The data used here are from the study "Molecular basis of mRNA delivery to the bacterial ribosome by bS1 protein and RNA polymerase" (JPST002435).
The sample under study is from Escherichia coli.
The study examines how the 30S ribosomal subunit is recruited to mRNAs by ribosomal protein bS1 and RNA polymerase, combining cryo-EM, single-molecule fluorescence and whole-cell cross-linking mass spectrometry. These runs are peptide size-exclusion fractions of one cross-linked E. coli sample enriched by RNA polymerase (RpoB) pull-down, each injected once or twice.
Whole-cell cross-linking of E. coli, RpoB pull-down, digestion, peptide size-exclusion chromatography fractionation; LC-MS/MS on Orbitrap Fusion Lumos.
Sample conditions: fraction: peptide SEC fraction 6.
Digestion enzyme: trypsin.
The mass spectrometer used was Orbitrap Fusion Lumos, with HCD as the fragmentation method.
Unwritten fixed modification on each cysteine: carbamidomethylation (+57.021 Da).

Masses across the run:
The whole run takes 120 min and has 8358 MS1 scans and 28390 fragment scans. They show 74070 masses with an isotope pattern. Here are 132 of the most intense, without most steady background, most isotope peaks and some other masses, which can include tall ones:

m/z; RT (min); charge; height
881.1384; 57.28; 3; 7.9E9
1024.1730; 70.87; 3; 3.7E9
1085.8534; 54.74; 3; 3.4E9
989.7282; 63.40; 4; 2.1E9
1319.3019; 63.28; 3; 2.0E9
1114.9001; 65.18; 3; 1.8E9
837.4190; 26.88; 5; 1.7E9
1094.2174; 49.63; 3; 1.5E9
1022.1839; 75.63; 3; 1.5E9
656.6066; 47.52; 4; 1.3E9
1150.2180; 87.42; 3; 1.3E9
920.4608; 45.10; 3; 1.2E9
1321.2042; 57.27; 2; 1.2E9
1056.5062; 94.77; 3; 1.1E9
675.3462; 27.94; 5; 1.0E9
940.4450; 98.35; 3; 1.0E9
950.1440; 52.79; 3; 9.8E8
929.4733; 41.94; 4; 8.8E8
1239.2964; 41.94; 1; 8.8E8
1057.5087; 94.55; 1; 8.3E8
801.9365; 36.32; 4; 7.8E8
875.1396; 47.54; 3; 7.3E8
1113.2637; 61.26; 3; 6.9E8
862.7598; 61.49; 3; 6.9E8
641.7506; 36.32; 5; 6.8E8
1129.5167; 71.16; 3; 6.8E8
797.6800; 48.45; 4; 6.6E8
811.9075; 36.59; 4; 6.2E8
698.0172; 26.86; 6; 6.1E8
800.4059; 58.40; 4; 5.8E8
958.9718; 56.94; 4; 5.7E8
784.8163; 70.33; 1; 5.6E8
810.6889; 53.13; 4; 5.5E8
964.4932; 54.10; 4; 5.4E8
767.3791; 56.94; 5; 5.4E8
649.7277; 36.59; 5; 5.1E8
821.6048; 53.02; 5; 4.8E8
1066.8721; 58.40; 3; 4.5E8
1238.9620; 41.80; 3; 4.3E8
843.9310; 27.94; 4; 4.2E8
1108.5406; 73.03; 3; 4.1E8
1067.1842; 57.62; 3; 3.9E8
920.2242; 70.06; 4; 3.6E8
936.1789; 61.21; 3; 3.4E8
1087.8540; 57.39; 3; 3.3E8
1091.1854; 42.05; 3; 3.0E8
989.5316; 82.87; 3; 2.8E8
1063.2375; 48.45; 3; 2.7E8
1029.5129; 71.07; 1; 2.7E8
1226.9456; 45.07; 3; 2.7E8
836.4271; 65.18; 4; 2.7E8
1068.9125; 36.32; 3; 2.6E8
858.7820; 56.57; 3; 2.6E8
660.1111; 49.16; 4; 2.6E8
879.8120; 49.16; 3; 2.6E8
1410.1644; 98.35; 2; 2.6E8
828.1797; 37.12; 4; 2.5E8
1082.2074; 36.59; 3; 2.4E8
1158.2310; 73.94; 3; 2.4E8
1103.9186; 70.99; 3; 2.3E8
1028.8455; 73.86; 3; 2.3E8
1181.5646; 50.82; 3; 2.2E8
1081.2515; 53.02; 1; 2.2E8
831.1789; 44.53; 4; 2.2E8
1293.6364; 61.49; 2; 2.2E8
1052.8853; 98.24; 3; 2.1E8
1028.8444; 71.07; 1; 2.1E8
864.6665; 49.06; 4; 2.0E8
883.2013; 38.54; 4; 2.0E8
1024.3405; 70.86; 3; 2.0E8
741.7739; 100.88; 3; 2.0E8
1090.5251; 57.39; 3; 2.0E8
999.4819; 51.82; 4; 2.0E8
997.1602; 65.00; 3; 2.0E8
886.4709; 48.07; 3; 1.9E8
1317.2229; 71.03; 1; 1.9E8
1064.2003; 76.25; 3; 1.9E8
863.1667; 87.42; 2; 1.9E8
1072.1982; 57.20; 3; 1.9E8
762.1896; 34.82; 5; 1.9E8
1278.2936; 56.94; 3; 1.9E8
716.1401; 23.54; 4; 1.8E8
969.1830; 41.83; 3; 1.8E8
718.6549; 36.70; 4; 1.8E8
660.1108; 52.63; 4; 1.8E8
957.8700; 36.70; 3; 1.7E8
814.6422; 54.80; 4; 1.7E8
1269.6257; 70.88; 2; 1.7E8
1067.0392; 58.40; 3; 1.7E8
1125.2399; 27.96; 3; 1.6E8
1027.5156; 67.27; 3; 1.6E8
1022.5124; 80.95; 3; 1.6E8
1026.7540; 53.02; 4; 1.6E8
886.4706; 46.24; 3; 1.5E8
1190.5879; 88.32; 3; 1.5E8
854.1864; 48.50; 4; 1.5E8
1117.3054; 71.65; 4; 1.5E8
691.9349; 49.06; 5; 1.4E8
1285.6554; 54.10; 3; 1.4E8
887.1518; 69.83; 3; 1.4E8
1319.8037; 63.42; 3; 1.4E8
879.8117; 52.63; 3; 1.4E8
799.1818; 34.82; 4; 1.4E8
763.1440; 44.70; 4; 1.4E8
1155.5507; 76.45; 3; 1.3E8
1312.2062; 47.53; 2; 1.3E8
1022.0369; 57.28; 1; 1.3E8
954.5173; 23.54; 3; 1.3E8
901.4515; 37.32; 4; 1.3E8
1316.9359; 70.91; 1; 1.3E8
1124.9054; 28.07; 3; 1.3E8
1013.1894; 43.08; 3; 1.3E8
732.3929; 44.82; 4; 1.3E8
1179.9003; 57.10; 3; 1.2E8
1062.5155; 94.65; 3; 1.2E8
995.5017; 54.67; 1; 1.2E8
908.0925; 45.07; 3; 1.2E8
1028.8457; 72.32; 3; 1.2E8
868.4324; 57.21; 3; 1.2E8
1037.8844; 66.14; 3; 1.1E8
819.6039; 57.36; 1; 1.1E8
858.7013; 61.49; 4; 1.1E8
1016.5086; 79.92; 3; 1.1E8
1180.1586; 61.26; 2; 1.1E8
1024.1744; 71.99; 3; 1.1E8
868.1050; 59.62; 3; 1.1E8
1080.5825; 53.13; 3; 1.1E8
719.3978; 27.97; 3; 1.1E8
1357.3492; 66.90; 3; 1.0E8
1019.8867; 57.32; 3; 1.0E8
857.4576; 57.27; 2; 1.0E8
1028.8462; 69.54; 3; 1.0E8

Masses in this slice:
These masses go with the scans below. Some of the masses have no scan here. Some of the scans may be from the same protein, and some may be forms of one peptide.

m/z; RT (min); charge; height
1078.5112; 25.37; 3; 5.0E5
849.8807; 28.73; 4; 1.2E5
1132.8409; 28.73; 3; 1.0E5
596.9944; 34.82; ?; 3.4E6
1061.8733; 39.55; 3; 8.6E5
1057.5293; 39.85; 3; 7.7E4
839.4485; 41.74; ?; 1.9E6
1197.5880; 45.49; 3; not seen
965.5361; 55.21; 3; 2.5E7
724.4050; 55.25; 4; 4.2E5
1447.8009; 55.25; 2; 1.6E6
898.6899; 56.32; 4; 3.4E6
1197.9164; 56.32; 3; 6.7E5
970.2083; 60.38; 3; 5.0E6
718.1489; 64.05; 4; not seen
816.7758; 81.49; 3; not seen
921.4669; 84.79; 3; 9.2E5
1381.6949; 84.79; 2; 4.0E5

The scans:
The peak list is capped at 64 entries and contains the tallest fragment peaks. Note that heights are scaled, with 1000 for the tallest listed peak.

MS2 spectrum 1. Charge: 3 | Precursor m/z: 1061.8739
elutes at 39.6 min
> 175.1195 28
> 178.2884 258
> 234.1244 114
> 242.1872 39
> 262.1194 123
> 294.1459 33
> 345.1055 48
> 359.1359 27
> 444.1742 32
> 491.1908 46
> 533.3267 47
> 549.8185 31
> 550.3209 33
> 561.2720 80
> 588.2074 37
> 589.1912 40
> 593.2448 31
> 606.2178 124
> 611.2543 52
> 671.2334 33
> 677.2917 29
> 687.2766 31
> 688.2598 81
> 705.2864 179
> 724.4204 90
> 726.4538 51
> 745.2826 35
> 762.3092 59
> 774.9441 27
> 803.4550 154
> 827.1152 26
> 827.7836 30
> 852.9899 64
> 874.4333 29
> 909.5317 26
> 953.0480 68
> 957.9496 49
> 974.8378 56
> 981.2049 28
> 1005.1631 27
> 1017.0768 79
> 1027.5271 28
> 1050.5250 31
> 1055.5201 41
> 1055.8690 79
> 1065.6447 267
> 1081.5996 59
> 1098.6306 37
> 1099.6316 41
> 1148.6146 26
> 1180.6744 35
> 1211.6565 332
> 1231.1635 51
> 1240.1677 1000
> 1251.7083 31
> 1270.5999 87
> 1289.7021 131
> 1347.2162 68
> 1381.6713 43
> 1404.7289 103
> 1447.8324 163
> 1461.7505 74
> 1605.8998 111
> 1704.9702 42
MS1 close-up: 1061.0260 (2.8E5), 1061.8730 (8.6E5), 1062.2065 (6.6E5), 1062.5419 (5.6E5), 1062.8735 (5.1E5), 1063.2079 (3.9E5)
Matched peaks:
175.1195  y1+ +R
726.4538  y6+
1065.6447  y9+ +PNK
533.3267  y9++
1180.6744  y10+ +D
1251.7083  y11+ +A
1447.8324  y13+ +PV
724.4204  y13++
774.9441  y14++ +T
1605.8998  y15+ +G
803.4550  y15++
1704.9702  y16+ +V
852.9899  y16++
909.5317  y17++ +L
953.0480  y18++ +S
1017.0768  y19++ +Q
1081.5996  y20++ +E
1211.6565  y22++ +PY
1240.1677  y23++ +G
1289.7021  y24++ +V
1347.2162  y25++ +D
1404.7289  y26++ +D
1461.7505  y27++ +N
974.8378  y27+++
262.1194  b2+ +NF
491.1908  b4+ +ND
606.2178  b5+ +D
705.2864  b6+ +V
762.3092  b7+ +G
1231.1635  y23-H2O++
359.1359  b3-NH3+
588.2074  b5-H2O+
589.1912  b5-NH3+
687.2766  b6-H2O+
688.2598  b6-NH3+
745.2826  b7-NH3+
234.1244  a2+
677.2917  a6+
1055.8690  precursor-H2O+++
345.1055  NDD internal
444.1742  NDDV internal
Matches:
#1 NFNDDVGPYEQSLVGTPVADPNKPLE(me)VVR, probability 80%
#2 anything else, probability 20%
Source protein: Hydrogenase-2 large chain (hybC, P0ACE1), if the peptide is right

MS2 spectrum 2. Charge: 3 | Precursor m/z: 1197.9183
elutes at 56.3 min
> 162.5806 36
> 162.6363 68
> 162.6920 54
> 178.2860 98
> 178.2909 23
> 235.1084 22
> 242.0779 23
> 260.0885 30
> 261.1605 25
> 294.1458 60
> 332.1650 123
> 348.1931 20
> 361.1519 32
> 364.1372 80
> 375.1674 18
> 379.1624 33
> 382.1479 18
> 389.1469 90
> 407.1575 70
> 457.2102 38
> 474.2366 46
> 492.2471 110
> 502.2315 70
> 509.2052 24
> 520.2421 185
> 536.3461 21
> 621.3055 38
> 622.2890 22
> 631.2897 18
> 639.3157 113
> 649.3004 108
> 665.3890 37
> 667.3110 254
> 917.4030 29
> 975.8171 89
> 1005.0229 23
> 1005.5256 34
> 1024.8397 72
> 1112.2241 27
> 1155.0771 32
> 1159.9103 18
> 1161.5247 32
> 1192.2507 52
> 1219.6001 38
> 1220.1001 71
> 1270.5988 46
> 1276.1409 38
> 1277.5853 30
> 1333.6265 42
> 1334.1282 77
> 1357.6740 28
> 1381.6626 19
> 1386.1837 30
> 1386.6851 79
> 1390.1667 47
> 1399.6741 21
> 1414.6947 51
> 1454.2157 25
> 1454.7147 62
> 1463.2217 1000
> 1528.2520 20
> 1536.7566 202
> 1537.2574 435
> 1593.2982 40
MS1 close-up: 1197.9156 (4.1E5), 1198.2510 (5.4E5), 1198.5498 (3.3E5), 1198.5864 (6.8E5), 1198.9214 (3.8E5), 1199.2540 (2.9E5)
Matched peaks:
536.3461  y4+
665.3890  y5+ +E
1005.0229  y17++
1155.0771  y20++ +NAD
1219.6001  y21++ +E
1276.1409  y22++ +I
1357.6740  y23++ +Y
1386.1837  y24++ +G
1414.6947  y25++ +G
1463.2217  y26++ +P
1536.7566  y27++ +F
1593.2982  y28++ +L
260.0885  b3+ +N(deam)GS
407.1575  b4+ +F
520.2421  b5+ +L
667.3110  b6+ +F
1454.2157  y26-H2O++
1454.7147  y26-NH3++
1528.2520  y27-NH3++
242.0779  b3-H2O+
389.1469  b4-H2O+
502.2315  b5-H2O+
649.3004  b6-H2O+
379.1624  a4+
492.2471  a5+
639.3157  a6+
1192.2507  precursor-NH3+++
235.1084  SF internal
261.1605  FL internal
348.1931  SFL internal
375.1674  PGGY internal
1005.5256  y17++ 13C
1220.1001  y21++ 13C
1386.6851  y24++ 13C
1537.2574  y27++ 13C
Matches:
#1 N(deam)GSFLFPGGYIENADLSSYRPITSHSDEYLIK, probability 90%
Source protein: Hydrogenase-2 large chain (hybC, P0ACE1)

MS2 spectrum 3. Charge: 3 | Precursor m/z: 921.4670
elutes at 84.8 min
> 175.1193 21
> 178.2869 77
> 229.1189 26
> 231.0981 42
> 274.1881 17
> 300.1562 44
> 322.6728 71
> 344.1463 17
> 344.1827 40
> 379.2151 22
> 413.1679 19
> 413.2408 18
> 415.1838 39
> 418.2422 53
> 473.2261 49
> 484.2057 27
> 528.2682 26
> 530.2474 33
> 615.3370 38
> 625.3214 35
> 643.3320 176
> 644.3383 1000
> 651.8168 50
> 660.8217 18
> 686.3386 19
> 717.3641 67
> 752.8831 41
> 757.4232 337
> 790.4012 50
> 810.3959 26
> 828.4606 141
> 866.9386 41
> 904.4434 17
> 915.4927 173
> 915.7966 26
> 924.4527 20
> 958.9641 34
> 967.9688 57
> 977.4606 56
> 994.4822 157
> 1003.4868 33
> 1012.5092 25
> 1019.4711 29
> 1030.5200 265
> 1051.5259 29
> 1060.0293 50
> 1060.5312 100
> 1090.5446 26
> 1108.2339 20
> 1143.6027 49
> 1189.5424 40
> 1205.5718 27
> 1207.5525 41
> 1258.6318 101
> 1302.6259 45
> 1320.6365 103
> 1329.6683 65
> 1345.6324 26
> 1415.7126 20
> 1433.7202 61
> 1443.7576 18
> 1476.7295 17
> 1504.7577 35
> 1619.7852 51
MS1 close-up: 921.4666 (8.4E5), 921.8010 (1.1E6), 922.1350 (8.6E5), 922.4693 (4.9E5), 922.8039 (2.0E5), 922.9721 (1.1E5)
Matched peaks:
175.1193  y1+ +R
274.1881  y2+ +V
418.2422  y4+ +GS
644.3383  y6+ +PE
322.6728  y6++
757.4232  y7+ +L
379.2151  y7++
828.4606  y8+ +A
915.4927  y9+ +S
1030.5200  y10+ +D
1143.6027  y11+ +L
1258.6318  y12+ +D
1329.6683  y13+ +A
1060.5312  y20++
231.0981  b2+ +TE
344.1827  b3+ +L
473.2261  b4+ +E
530.2474  b5+ +G
643.3320  b6+ +I
790.4012  b7+ +F
904.4434  b8+ +N
1019.4711  b9+ +D
1207.5525  b11+ +ST
1320.6365  b12+ +L
1433.7202  b13+ +L
1504.7577  b14+ +A
1619.7852  b15+ +D
1012.5092  y10-H2O+
1051.5259  y20-H2O++
625.3214  b6-H2O+
1189.5424  b11-H2O+
1302.6259  b12-H2O+
1415.7126  b13-H2O+
615.3370  a6+
915.7966  precursor-NH3+++
229.1189  DL internal
300.1562  LEG internal
344.1463  DLD internal
413.2408  LEGI internal
415.1838  ADLD internal
Matches:
#1 TELEGIFNDSTLLADLDSALPEGSVR, probability 99%
Source protein: Formyltetrahydrofolate deformylase (purU, P37051)

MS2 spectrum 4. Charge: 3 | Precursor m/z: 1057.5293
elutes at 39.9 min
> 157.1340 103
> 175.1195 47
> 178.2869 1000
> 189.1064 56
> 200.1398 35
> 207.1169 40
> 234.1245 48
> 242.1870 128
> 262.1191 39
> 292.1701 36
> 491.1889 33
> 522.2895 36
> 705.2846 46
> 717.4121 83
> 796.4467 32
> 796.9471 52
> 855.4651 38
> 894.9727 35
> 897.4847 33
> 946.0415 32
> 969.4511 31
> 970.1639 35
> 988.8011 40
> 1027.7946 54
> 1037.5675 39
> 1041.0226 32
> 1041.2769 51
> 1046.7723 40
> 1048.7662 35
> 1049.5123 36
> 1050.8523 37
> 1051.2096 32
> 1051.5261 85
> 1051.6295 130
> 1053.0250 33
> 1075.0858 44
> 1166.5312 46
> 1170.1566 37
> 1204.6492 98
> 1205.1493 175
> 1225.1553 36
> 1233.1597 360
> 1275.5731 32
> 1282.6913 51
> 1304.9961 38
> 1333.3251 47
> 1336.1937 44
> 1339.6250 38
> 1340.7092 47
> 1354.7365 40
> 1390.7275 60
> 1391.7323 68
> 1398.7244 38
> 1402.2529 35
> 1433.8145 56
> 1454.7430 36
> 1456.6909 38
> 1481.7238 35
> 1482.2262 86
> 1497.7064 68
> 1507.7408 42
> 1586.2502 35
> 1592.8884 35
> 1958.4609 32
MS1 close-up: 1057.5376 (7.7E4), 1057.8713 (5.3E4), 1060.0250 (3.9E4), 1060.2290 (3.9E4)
Matched peaks:
175.1195  y1+ +R
1051.6295  y9+
1433.8145  y13+
717.4121  y13++
796.4467  y15++ +GT
946.0415  y18++ +SLV
1204.6492  y22++
1233.1597  y23++ +G
1282.6913  y24++ +V
1454.7430  y27++ +NDD
970.1639  y27+++
262.1191  b2+ +NF
491.1889  b4+ +ND
705.2846  b6+ +DV
234.1245  a2+
1051.5261  precursor-NH3+++
796.9471  y15++ 13C
1205.1493  y22++ 13C
Matches:
#1 NFNDDVGPYEQSLVGTPVADPNKPLEVVR as its M+1 isotope, probability 85%
#2 anything else, probability 15%
Source protein: Hydrogenase-2 large chain (hybC, P0ACE1)

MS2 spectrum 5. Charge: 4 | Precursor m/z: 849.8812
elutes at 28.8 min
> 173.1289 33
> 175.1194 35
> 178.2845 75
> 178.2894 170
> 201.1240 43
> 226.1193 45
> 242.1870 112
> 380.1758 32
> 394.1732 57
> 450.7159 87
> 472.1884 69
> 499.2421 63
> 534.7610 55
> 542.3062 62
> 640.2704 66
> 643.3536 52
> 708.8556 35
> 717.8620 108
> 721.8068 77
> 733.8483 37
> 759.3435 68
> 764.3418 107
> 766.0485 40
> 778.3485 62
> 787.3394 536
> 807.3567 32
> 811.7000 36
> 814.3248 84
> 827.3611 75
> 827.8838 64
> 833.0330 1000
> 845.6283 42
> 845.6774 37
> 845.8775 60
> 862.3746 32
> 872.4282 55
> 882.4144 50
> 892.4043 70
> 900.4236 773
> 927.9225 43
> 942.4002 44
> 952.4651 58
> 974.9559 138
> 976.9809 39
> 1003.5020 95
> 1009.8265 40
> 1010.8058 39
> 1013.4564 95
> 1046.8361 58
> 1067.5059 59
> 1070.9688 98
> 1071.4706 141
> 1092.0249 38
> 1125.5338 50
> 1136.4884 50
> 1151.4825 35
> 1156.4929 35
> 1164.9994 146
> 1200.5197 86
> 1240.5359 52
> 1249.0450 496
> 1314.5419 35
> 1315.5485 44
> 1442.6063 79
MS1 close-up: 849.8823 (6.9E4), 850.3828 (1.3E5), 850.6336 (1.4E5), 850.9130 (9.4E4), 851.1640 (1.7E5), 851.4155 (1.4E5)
Matched peaks:
862.3746  y8+
1151.4825  y10+ +AW(diox)
1314.5419  y11+ +Y
1442.6063  y13+ +GA
721.8068  y13++
778.3485  y14++ +I
827.8838  y15++ +V
892.4043  y16++ +E
927.9225  y17++ +A
1013.4564  y19++ +GN
1070.9688  y20++ +D
1136.4884  y21++ +M
1164.9994  y22++ +G
1200.5197  y23++ +A
1249.0450  y24++ +P
833.0330  y24+++
640.2704  b7+
787.3394  b8+ +F
394.1732  b8++
900.4236  b9+ +I
450.7159  b9++
499.2421  b10++ +P
534.7610  b11++ +A
1125.5338  b12+ +G
807.3567  b17++
1156.4929  y22-NH3++
1240.5359  y24-NH3++
882.4144  b9-H2O+
759.3435  a8+
872.4282  a9+
845.6283  precursor-NH3++++
226.1193  PAG internal
472.1884  PAGMD internal
845.8775  precursor-NH3++++ 13C
1071.4706  y20++ 13C
1315.5485  y11+ 13C
Matches:
#1 AHEGSTGFIPAGMDGNAEVIGAYAW(diox)AHEM(ox)SSGK, probability 85%
#2 anything else, probability 15%
Source protein: Phosphopentomutase (deoB, P0A6K8)

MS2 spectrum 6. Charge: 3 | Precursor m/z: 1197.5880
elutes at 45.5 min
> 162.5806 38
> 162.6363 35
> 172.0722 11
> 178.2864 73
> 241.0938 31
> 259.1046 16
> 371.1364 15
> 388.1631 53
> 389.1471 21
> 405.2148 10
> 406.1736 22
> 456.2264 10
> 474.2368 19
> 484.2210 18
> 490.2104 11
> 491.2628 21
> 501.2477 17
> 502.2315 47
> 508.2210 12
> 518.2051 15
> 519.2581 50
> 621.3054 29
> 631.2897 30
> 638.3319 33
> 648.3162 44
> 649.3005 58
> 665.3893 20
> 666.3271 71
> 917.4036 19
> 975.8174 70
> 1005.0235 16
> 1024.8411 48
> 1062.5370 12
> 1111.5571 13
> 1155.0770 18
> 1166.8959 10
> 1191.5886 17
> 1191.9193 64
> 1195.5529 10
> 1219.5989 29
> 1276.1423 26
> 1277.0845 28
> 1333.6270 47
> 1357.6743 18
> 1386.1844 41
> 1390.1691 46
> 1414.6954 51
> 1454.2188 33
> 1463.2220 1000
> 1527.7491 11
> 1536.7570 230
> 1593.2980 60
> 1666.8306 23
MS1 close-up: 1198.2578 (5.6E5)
Compared with scan 2, the neutral mass is about 0.99 Da lighter. Shared peaks include that scan's y21++, y22++, y23++, y24++, y25++, y26++, y27++ and y28++. Shifted by that mass: scan 2's b3+ to 259.1046, b4+ to 406.1736, b5+ to 519.2581, b6+ to 666.3271.
Matched peaks:
665.3893  y5+
1005.0235  y17++
1062.5370  y18++ +D
1155.0770  y20++ +NA
1219.5989  y21++ +E
1276.1423  y22++ +I
1357.6743  y23++ +Y
1386.1844  y24++ +G
1414.6954  y25++ +G
1463.2220  y26++ +P
1536.7570  y27++ +F
1593.2980  y28++ +L
1666.8306  y29++ +F
1111.5571  y29+++
172.0722  b2+ +NG
259.1046  b3+ +S
406.1736  b4+ +F
519.2581  b5+ +L
666.3271  b6+ +F
1454.2188  y26-H2O++
1527.7491  y27-H2O++
241.0938  b3-H2O+
388.1631  b4-H2O+
389.1471  b4-NH3+
501.2477  b5-H2O+
502.2315  b5-NH3+
648.3162  b6-H2O+
649.3005  b6-NH3+
491.2628  a5+
638.3319  a6+
1191.5886  precursor-H2O+++
1191.9193  precursor-NH3+++
405.2148  GSFL internal
Matches:
#1 NGSFLFPGGYIENADLSSYRPITSHSDEYLIK, probability 90%
Source protein: Hydrogenase-2 large chain (hybC, P0ACE1)

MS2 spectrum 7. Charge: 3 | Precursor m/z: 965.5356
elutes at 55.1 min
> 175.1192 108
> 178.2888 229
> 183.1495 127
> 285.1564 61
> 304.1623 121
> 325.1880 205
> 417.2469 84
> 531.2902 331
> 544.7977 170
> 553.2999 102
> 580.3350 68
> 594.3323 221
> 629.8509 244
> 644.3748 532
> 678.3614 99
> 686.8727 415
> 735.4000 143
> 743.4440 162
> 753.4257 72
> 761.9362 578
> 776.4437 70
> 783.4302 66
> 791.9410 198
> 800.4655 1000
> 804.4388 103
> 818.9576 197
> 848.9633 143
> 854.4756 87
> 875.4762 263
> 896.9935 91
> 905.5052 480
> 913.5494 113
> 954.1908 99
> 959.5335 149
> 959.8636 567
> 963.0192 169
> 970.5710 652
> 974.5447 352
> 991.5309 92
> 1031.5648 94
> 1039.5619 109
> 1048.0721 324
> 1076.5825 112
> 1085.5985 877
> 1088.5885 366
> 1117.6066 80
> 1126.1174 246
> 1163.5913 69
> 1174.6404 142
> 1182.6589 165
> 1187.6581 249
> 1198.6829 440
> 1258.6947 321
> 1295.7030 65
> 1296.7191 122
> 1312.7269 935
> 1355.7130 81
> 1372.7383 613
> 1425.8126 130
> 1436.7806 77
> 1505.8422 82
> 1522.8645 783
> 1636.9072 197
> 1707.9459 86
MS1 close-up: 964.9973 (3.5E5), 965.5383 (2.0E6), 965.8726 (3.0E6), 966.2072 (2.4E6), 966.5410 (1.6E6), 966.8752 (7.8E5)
Matched peaks:
175.1192  y1+ +R
304.1623  y2+ +E
417.2469  y3+ +L
531.2902  y4+ +N
644.3748  y5+ +L
743.4440  y6+ +V
800.4655  y7+ +G
913.5494  y8+ +L
970.5710  y9+ +G
1085.5985  y10+ +D
1198.6829  y11+ +L
1312.7269  y12+ +N
1425.8126  y13+ +I
1522.8645  y14+ +P
761.9362  y14++
1636.9072  y15+ +N
818.9576  y15++
1707.9459  y16+ +A
854.4756  y16++
804.4388  b7+
875.4762  b8+ +A
974.5447  b9+ +V
1031.5648  b10+ +G
1088.5885  b11+ +G
544.7977  b11++
1187.6581  b12+ +V
594.3323  b12++
1258.6947  b13+ +A
629.8509  b13++
1372.7383  b14+ +N
686.8727  b14++
735.4000  b15++ +P
791.9410  b16++ +I
848.9633  b17++ +N
905.5052  b18++ +L
963.0192  b19++ +D
991.5309  b20++ +G
1048.0721  b21++ +L
1076.5825  b22++ +G
1126.1174  b23++ +V
1182.6589  b24++ +L
1295.7030  y12-NH3+
1505.8422  y14-NH3+
753.4257  y14-NH3++
1355.7130  b14-NH3+
678.3614  b14-NH3++
896.9935  b18-NH3++
1039.5619  b21-NH3++
1117.6066  b23-NH3++
776.4437  a7+
959.5335  precursor-H2O+++
959.8636  precursor-NH3+++
285.1564  VAN internal
325.1880  NPI internal
553.2999  PINLD internal
Matches:
#1 TPHIQNLAVGGVANPINLDGLGVLNLER, probability 98%
Source protein: Hydrogenase-2 large chain (hybC, P0ACE1)

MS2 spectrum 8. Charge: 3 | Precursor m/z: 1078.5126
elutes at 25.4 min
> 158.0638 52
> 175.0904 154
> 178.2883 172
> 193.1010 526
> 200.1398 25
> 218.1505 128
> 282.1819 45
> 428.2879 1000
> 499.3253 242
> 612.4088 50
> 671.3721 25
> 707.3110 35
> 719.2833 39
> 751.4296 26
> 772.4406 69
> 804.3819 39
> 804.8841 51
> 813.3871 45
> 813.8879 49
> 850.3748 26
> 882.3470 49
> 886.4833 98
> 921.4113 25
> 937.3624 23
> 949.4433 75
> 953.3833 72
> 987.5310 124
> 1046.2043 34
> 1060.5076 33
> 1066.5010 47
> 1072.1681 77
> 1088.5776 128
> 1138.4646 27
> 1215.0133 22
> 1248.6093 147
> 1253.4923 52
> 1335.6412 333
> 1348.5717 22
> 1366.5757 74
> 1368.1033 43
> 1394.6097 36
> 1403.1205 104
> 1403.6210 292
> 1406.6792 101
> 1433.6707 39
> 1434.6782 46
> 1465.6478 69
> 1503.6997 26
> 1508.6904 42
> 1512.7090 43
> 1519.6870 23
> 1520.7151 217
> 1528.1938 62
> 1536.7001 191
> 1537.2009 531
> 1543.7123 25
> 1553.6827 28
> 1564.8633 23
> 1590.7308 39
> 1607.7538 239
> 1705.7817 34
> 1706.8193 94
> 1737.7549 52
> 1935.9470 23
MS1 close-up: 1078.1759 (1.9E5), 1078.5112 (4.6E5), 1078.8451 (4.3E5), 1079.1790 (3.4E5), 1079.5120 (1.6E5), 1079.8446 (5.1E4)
Matched peaks:
218.1505  y2+ +AK
813.8879  y14++
1248.6093  b12+
1607.7538  b15+ +VME
804.3819  b15++
1706.8193  b16+ +V
1508.6904  b27++
200.1398  y2-H2O+
804.8841  y14-H2O++
1590.7308  b15-NH3+
Matches:
#1 M(ox)EARVTVAGM(ox)GLVMEVQDYFDGEADRLAK, probability 60%
#2 anything else, probability 40%
Source protein: Protein YagJ (yagJ, P77169), if the peptide is right

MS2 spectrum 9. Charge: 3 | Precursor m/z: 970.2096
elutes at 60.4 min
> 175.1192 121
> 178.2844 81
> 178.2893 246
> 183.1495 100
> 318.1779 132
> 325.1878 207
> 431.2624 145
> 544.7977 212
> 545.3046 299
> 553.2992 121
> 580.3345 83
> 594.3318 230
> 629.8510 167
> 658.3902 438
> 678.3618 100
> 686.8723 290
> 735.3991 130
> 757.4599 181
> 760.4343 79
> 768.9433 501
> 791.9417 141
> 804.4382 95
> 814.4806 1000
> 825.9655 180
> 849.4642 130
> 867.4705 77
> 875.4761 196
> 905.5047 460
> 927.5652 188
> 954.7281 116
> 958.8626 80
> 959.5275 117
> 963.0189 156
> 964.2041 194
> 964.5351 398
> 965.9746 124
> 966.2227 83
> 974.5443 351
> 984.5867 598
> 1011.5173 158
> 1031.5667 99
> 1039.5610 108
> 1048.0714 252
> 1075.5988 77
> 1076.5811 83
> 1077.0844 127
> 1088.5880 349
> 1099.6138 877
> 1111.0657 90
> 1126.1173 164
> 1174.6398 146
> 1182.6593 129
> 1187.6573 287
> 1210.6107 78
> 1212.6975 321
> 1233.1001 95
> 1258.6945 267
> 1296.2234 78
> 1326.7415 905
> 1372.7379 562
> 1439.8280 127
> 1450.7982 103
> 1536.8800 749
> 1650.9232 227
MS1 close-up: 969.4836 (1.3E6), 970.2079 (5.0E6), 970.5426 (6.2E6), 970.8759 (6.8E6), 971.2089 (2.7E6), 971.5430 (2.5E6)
Compared with scan 7, this peptide measures about 14.02 Da heavier. The peaks in common include scan 7's b16++, b18++, b19++, b21++, b22++, b23++, b24++ and y1+. Shifted by that mass: that scan's y2+ to 318.1779, y3+ to 431.2624, y4+ to 545.3046, y5+ to 658.3902, y6+ to 757.4599.
Matched peaks:
175.1192  y1+ +R
318.1779  y2+ +E(me)
431.2624  y3+ +L
545.3046  y4+ +N
658.3902  y5+ +L
757.4599  y6+ +V
814.4806  y7+ +G
927.5652  y8+ +L
984.5867  y9+ +G
1099.6138  y10+ +D
1212.6975  y11+ +L
1326.7415  y12+ +N
1439.8280  y13+ +I
1536.8800  y14+ +P
768.9433  y14++
1650.9232  y15+ +N
825.9655  y15++
804.4382  b7+
875.4761  b8+ +A
974.5443  b9+ +V
1031.5667  b10+ +G
1088.5880  b11+ +G
544.7977  b11++
1187.6573  b12+ +V
594.3318  b12++
1258.6945  b13+ +A
629.8510  b13++
1372.7379  b14+ +N
686.8723  b14++
735.3991  b15++ +P
791.9417  b16++ +I
905.5047  b18++ +NL
963.0189  b19++ +D
1048.0714  b21++ +GL
1076.5811  b22++ +G
1126.1173  b23++ +V
1182.6593  b24++ +L
1296.2234  b26++ +NL
760.4343  y14-NH3++
959.5275  y19-NH3++
678.3618  b14-NH3++
1039.5610  b21-NH3++
964.2041  precursor-H2O+++
964.5351  precursor-NH3+++
325.1878  NPI internal
553.2992  PINLD internal
1077.0844  b22++ 13C
Matches:
#1 TPHIQNLAVGGVANPINLDGLGVLNLE(me)R, probability 90%
Source protein: Hydrogenase-2 large chain (hybC, P0ACE1)

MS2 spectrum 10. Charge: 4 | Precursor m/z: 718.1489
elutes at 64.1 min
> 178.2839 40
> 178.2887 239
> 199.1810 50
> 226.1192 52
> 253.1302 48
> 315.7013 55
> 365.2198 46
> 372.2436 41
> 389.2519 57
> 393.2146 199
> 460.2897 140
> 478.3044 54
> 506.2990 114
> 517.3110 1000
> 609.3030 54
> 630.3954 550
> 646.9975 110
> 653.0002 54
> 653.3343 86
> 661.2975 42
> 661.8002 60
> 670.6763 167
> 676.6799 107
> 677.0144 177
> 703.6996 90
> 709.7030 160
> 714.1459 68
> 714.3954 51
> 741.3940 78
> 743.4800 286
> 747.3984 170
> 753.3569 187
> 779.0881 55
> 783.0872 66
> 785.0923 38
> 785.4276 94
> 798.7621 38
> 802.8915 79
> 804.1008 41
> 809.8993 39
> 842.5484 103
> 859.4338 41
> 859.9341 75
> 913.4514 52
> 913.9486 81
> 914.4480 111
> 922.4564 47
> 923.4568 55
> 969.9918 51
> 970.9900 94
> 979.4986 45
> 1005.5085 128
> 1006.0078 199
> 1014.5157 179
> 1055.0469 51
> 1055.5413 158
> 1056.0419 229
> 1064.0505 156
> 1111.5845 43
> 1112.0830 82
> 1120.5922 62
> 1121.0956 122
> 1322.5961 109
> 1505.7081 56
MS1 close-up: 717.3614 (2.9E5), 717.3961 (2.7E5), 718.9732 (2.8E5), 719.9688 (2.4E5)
Matched peaks:
389.2519  y3+ +TLR
460.2897  y4+ +A
517.3110  y5+ +G
630.3954  y6+ +I
315.7013  y6++
743.4800  y7+ +L
372.2436  y7++
842.5484  y8+ +V
783.0872  y22+++
226.1192  b2+ +QP
922.4564  b17++
653.0002  b18+++ +L
1014.5157  b19++ +A
676.6799  b19+++
1064.0505  b20++ +V
709.7030  b20+++
1120.5922  b21++ +L
747.3984  b21+++
785.0923  b22+++ +I
804.1008  b23+++ +G
393.2146  b4-NH3+
506.2990  b5-NH3+
913.4514  b17-H2O++
913.9486  b17-NH3++
969.9918  b18-H2O++
1005.5085  b19-H2O++
1006.0078  b19-NH3++
1055.0469  b20-H2O++
1055.5413  b20-NH3++
1111.5845  b21-H2O++
1112.0830  b21-NH3++
653.3343  b18+++ 13C
677.0144  b19+++ 13C
785.4276  b22+++ 13C
914.4480  b17-NH3++ 13C
1056.0419  b20-NH3++ 13C
1121.0956  b21++ 13C
Matches:
#1 QPLAIPSDFGSVHHEVELAVLIGATLR, probability 90%
Source protein: Oxaloacetate tautomerase YcgM (ycgM, P76004)

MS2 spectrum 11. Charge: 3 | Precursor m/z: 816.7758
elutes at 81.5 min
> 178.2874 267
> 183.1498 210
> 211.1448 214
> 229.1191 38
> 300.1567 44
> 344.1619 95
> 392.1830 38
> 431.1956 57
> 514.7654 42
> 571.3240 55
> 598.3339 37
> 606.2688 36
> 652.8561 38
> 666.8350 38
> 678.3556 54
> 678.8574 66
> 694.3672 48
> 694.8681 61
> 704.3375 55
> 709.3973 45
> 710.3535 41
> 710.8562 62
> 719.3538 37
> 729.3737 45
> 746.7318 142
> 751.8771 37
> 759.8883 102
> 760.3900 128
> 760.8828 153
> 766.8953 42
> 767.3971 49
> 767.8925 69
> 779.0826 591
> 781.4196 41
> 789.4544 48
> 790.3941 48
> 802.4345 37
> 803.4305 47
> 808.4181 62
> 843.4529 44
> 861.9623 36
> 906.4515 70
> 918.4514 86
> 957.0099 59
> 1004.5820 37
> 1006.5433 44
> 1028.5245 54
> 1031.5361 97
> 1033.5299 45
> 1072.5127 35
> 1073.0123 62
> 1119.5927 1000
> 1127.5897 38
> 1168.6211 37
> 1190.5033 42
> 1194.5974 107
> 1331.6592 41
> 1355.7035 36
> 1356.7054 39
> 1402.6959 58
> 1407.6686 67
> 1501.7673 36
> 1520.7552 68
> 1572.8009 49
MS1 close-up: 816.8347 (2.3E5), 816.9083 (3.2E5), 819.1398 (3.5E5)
Matched peaks:
606.2688  y4+
719.3538  y5+ +L
790.3941  y6+ +A
918.4514  y7+ +Q
1031.5361  y8+ +L
1194.5974  y9+ +Y
1331.6592  y10+ +H
1402.6959  y11+ +A
1501.7673  y12+ +V
1572.8009  y13+ +A
843.4529  y14++ +I
957.0099  y16++ +NL
1006.5433  y17++ +V
1119.5927  y19++ +PE
746.7318  y19+++
779.0826  y20+++ +P
211.1448  b2+ +LP
709.3973  b13++
183.1498  a2+
Matches:
#1 LPPEVNLIAVAHYLQALE(me)CQR, probability 85%
#2 anything else, probability 15%
Source protein: Hydrogenase-2 large chain (hybC, P0ACE1)

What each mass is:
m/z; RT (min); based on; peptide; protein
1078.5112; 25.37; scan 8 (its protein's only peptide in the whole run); M(ox)EARVTVAGM(ox)GLVMEVQDYFDGEADRLAK (uncertain); yagJ, if the peptide is right (rests on one peptide)
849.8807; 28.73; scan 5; AHEGSTGFIPAGMDGNAEVIGAYAW(diox)AHEM(ox)SSGK; deoB
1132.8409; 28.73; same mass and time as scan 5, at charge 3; AHEGSTGFIPAGMDGNAEVIGAYAW(diox)AHEM(ox)SSGK; deoB
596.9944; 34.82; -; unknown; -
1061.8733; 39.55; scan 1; NFNDDVGPYEQSLVGTPVADPNKPLE(me)VVR (uncertain); hybC, if the peptide is right
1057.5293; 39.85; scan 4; NFNDDVGPYEQSLVGTPVADPNKPLEVVR as its M+1 isotope; hybC
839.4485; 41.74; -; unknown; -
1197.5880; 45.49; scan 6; NGSFLFPGGYIENADLSSYRPITSHSDEYLIK; hybC
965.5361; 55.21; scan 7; TPHIQNLAVGGVANPINLDGLGVLNLER; hybC
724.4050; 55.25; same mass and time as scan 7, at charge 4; TPHIQNLAVGGVANPINLDGLGVLNLER; hybC
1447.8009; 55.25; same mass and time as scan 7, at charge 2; TPHIQNLAVGGVANPINLDGLGVLNLER; hybC
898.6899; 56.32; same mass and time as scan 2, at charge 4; N(deam)GSFLFPGGYIENADLSSYRPITSHSDEYLIK; hybC
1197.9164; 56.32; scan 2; N(deam)GSFLFPGGYIENADLSSYRPITSHSDEYLIK; hybC
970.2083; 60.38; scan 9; TPHIQNLAVGGVANPINLDGLGVLNLE(me)R; hybC
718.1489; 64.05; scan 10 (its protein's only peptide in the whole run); QPLAIPSDFGSVHHEVELAVLIGATLR; ycgM (rests on one peptide)
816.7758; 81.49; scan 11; LPPEVNLIAVAHYLQALE(me)CQR; hybC
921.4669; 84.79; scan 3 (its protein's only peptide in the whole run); TELEGIFNDSTLLADLDSALPEGSVR; purU (rests on one peptide)
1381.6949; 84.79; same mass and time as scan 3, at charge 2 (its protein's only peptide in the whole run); TELEGIFNDSTLLADLDSALPEGSVR; purU (rests on one peptide)

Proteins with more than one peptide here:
- Scans 2, 4, 6, 7, 9 and 11: 4 peptides of Hydrogenase-2 large chain (hybC, P0ACE1). These scans cover residues 179-199, 212-239, 294-325 and 510-538 of its 567 residues. Scan 1 may belong here too.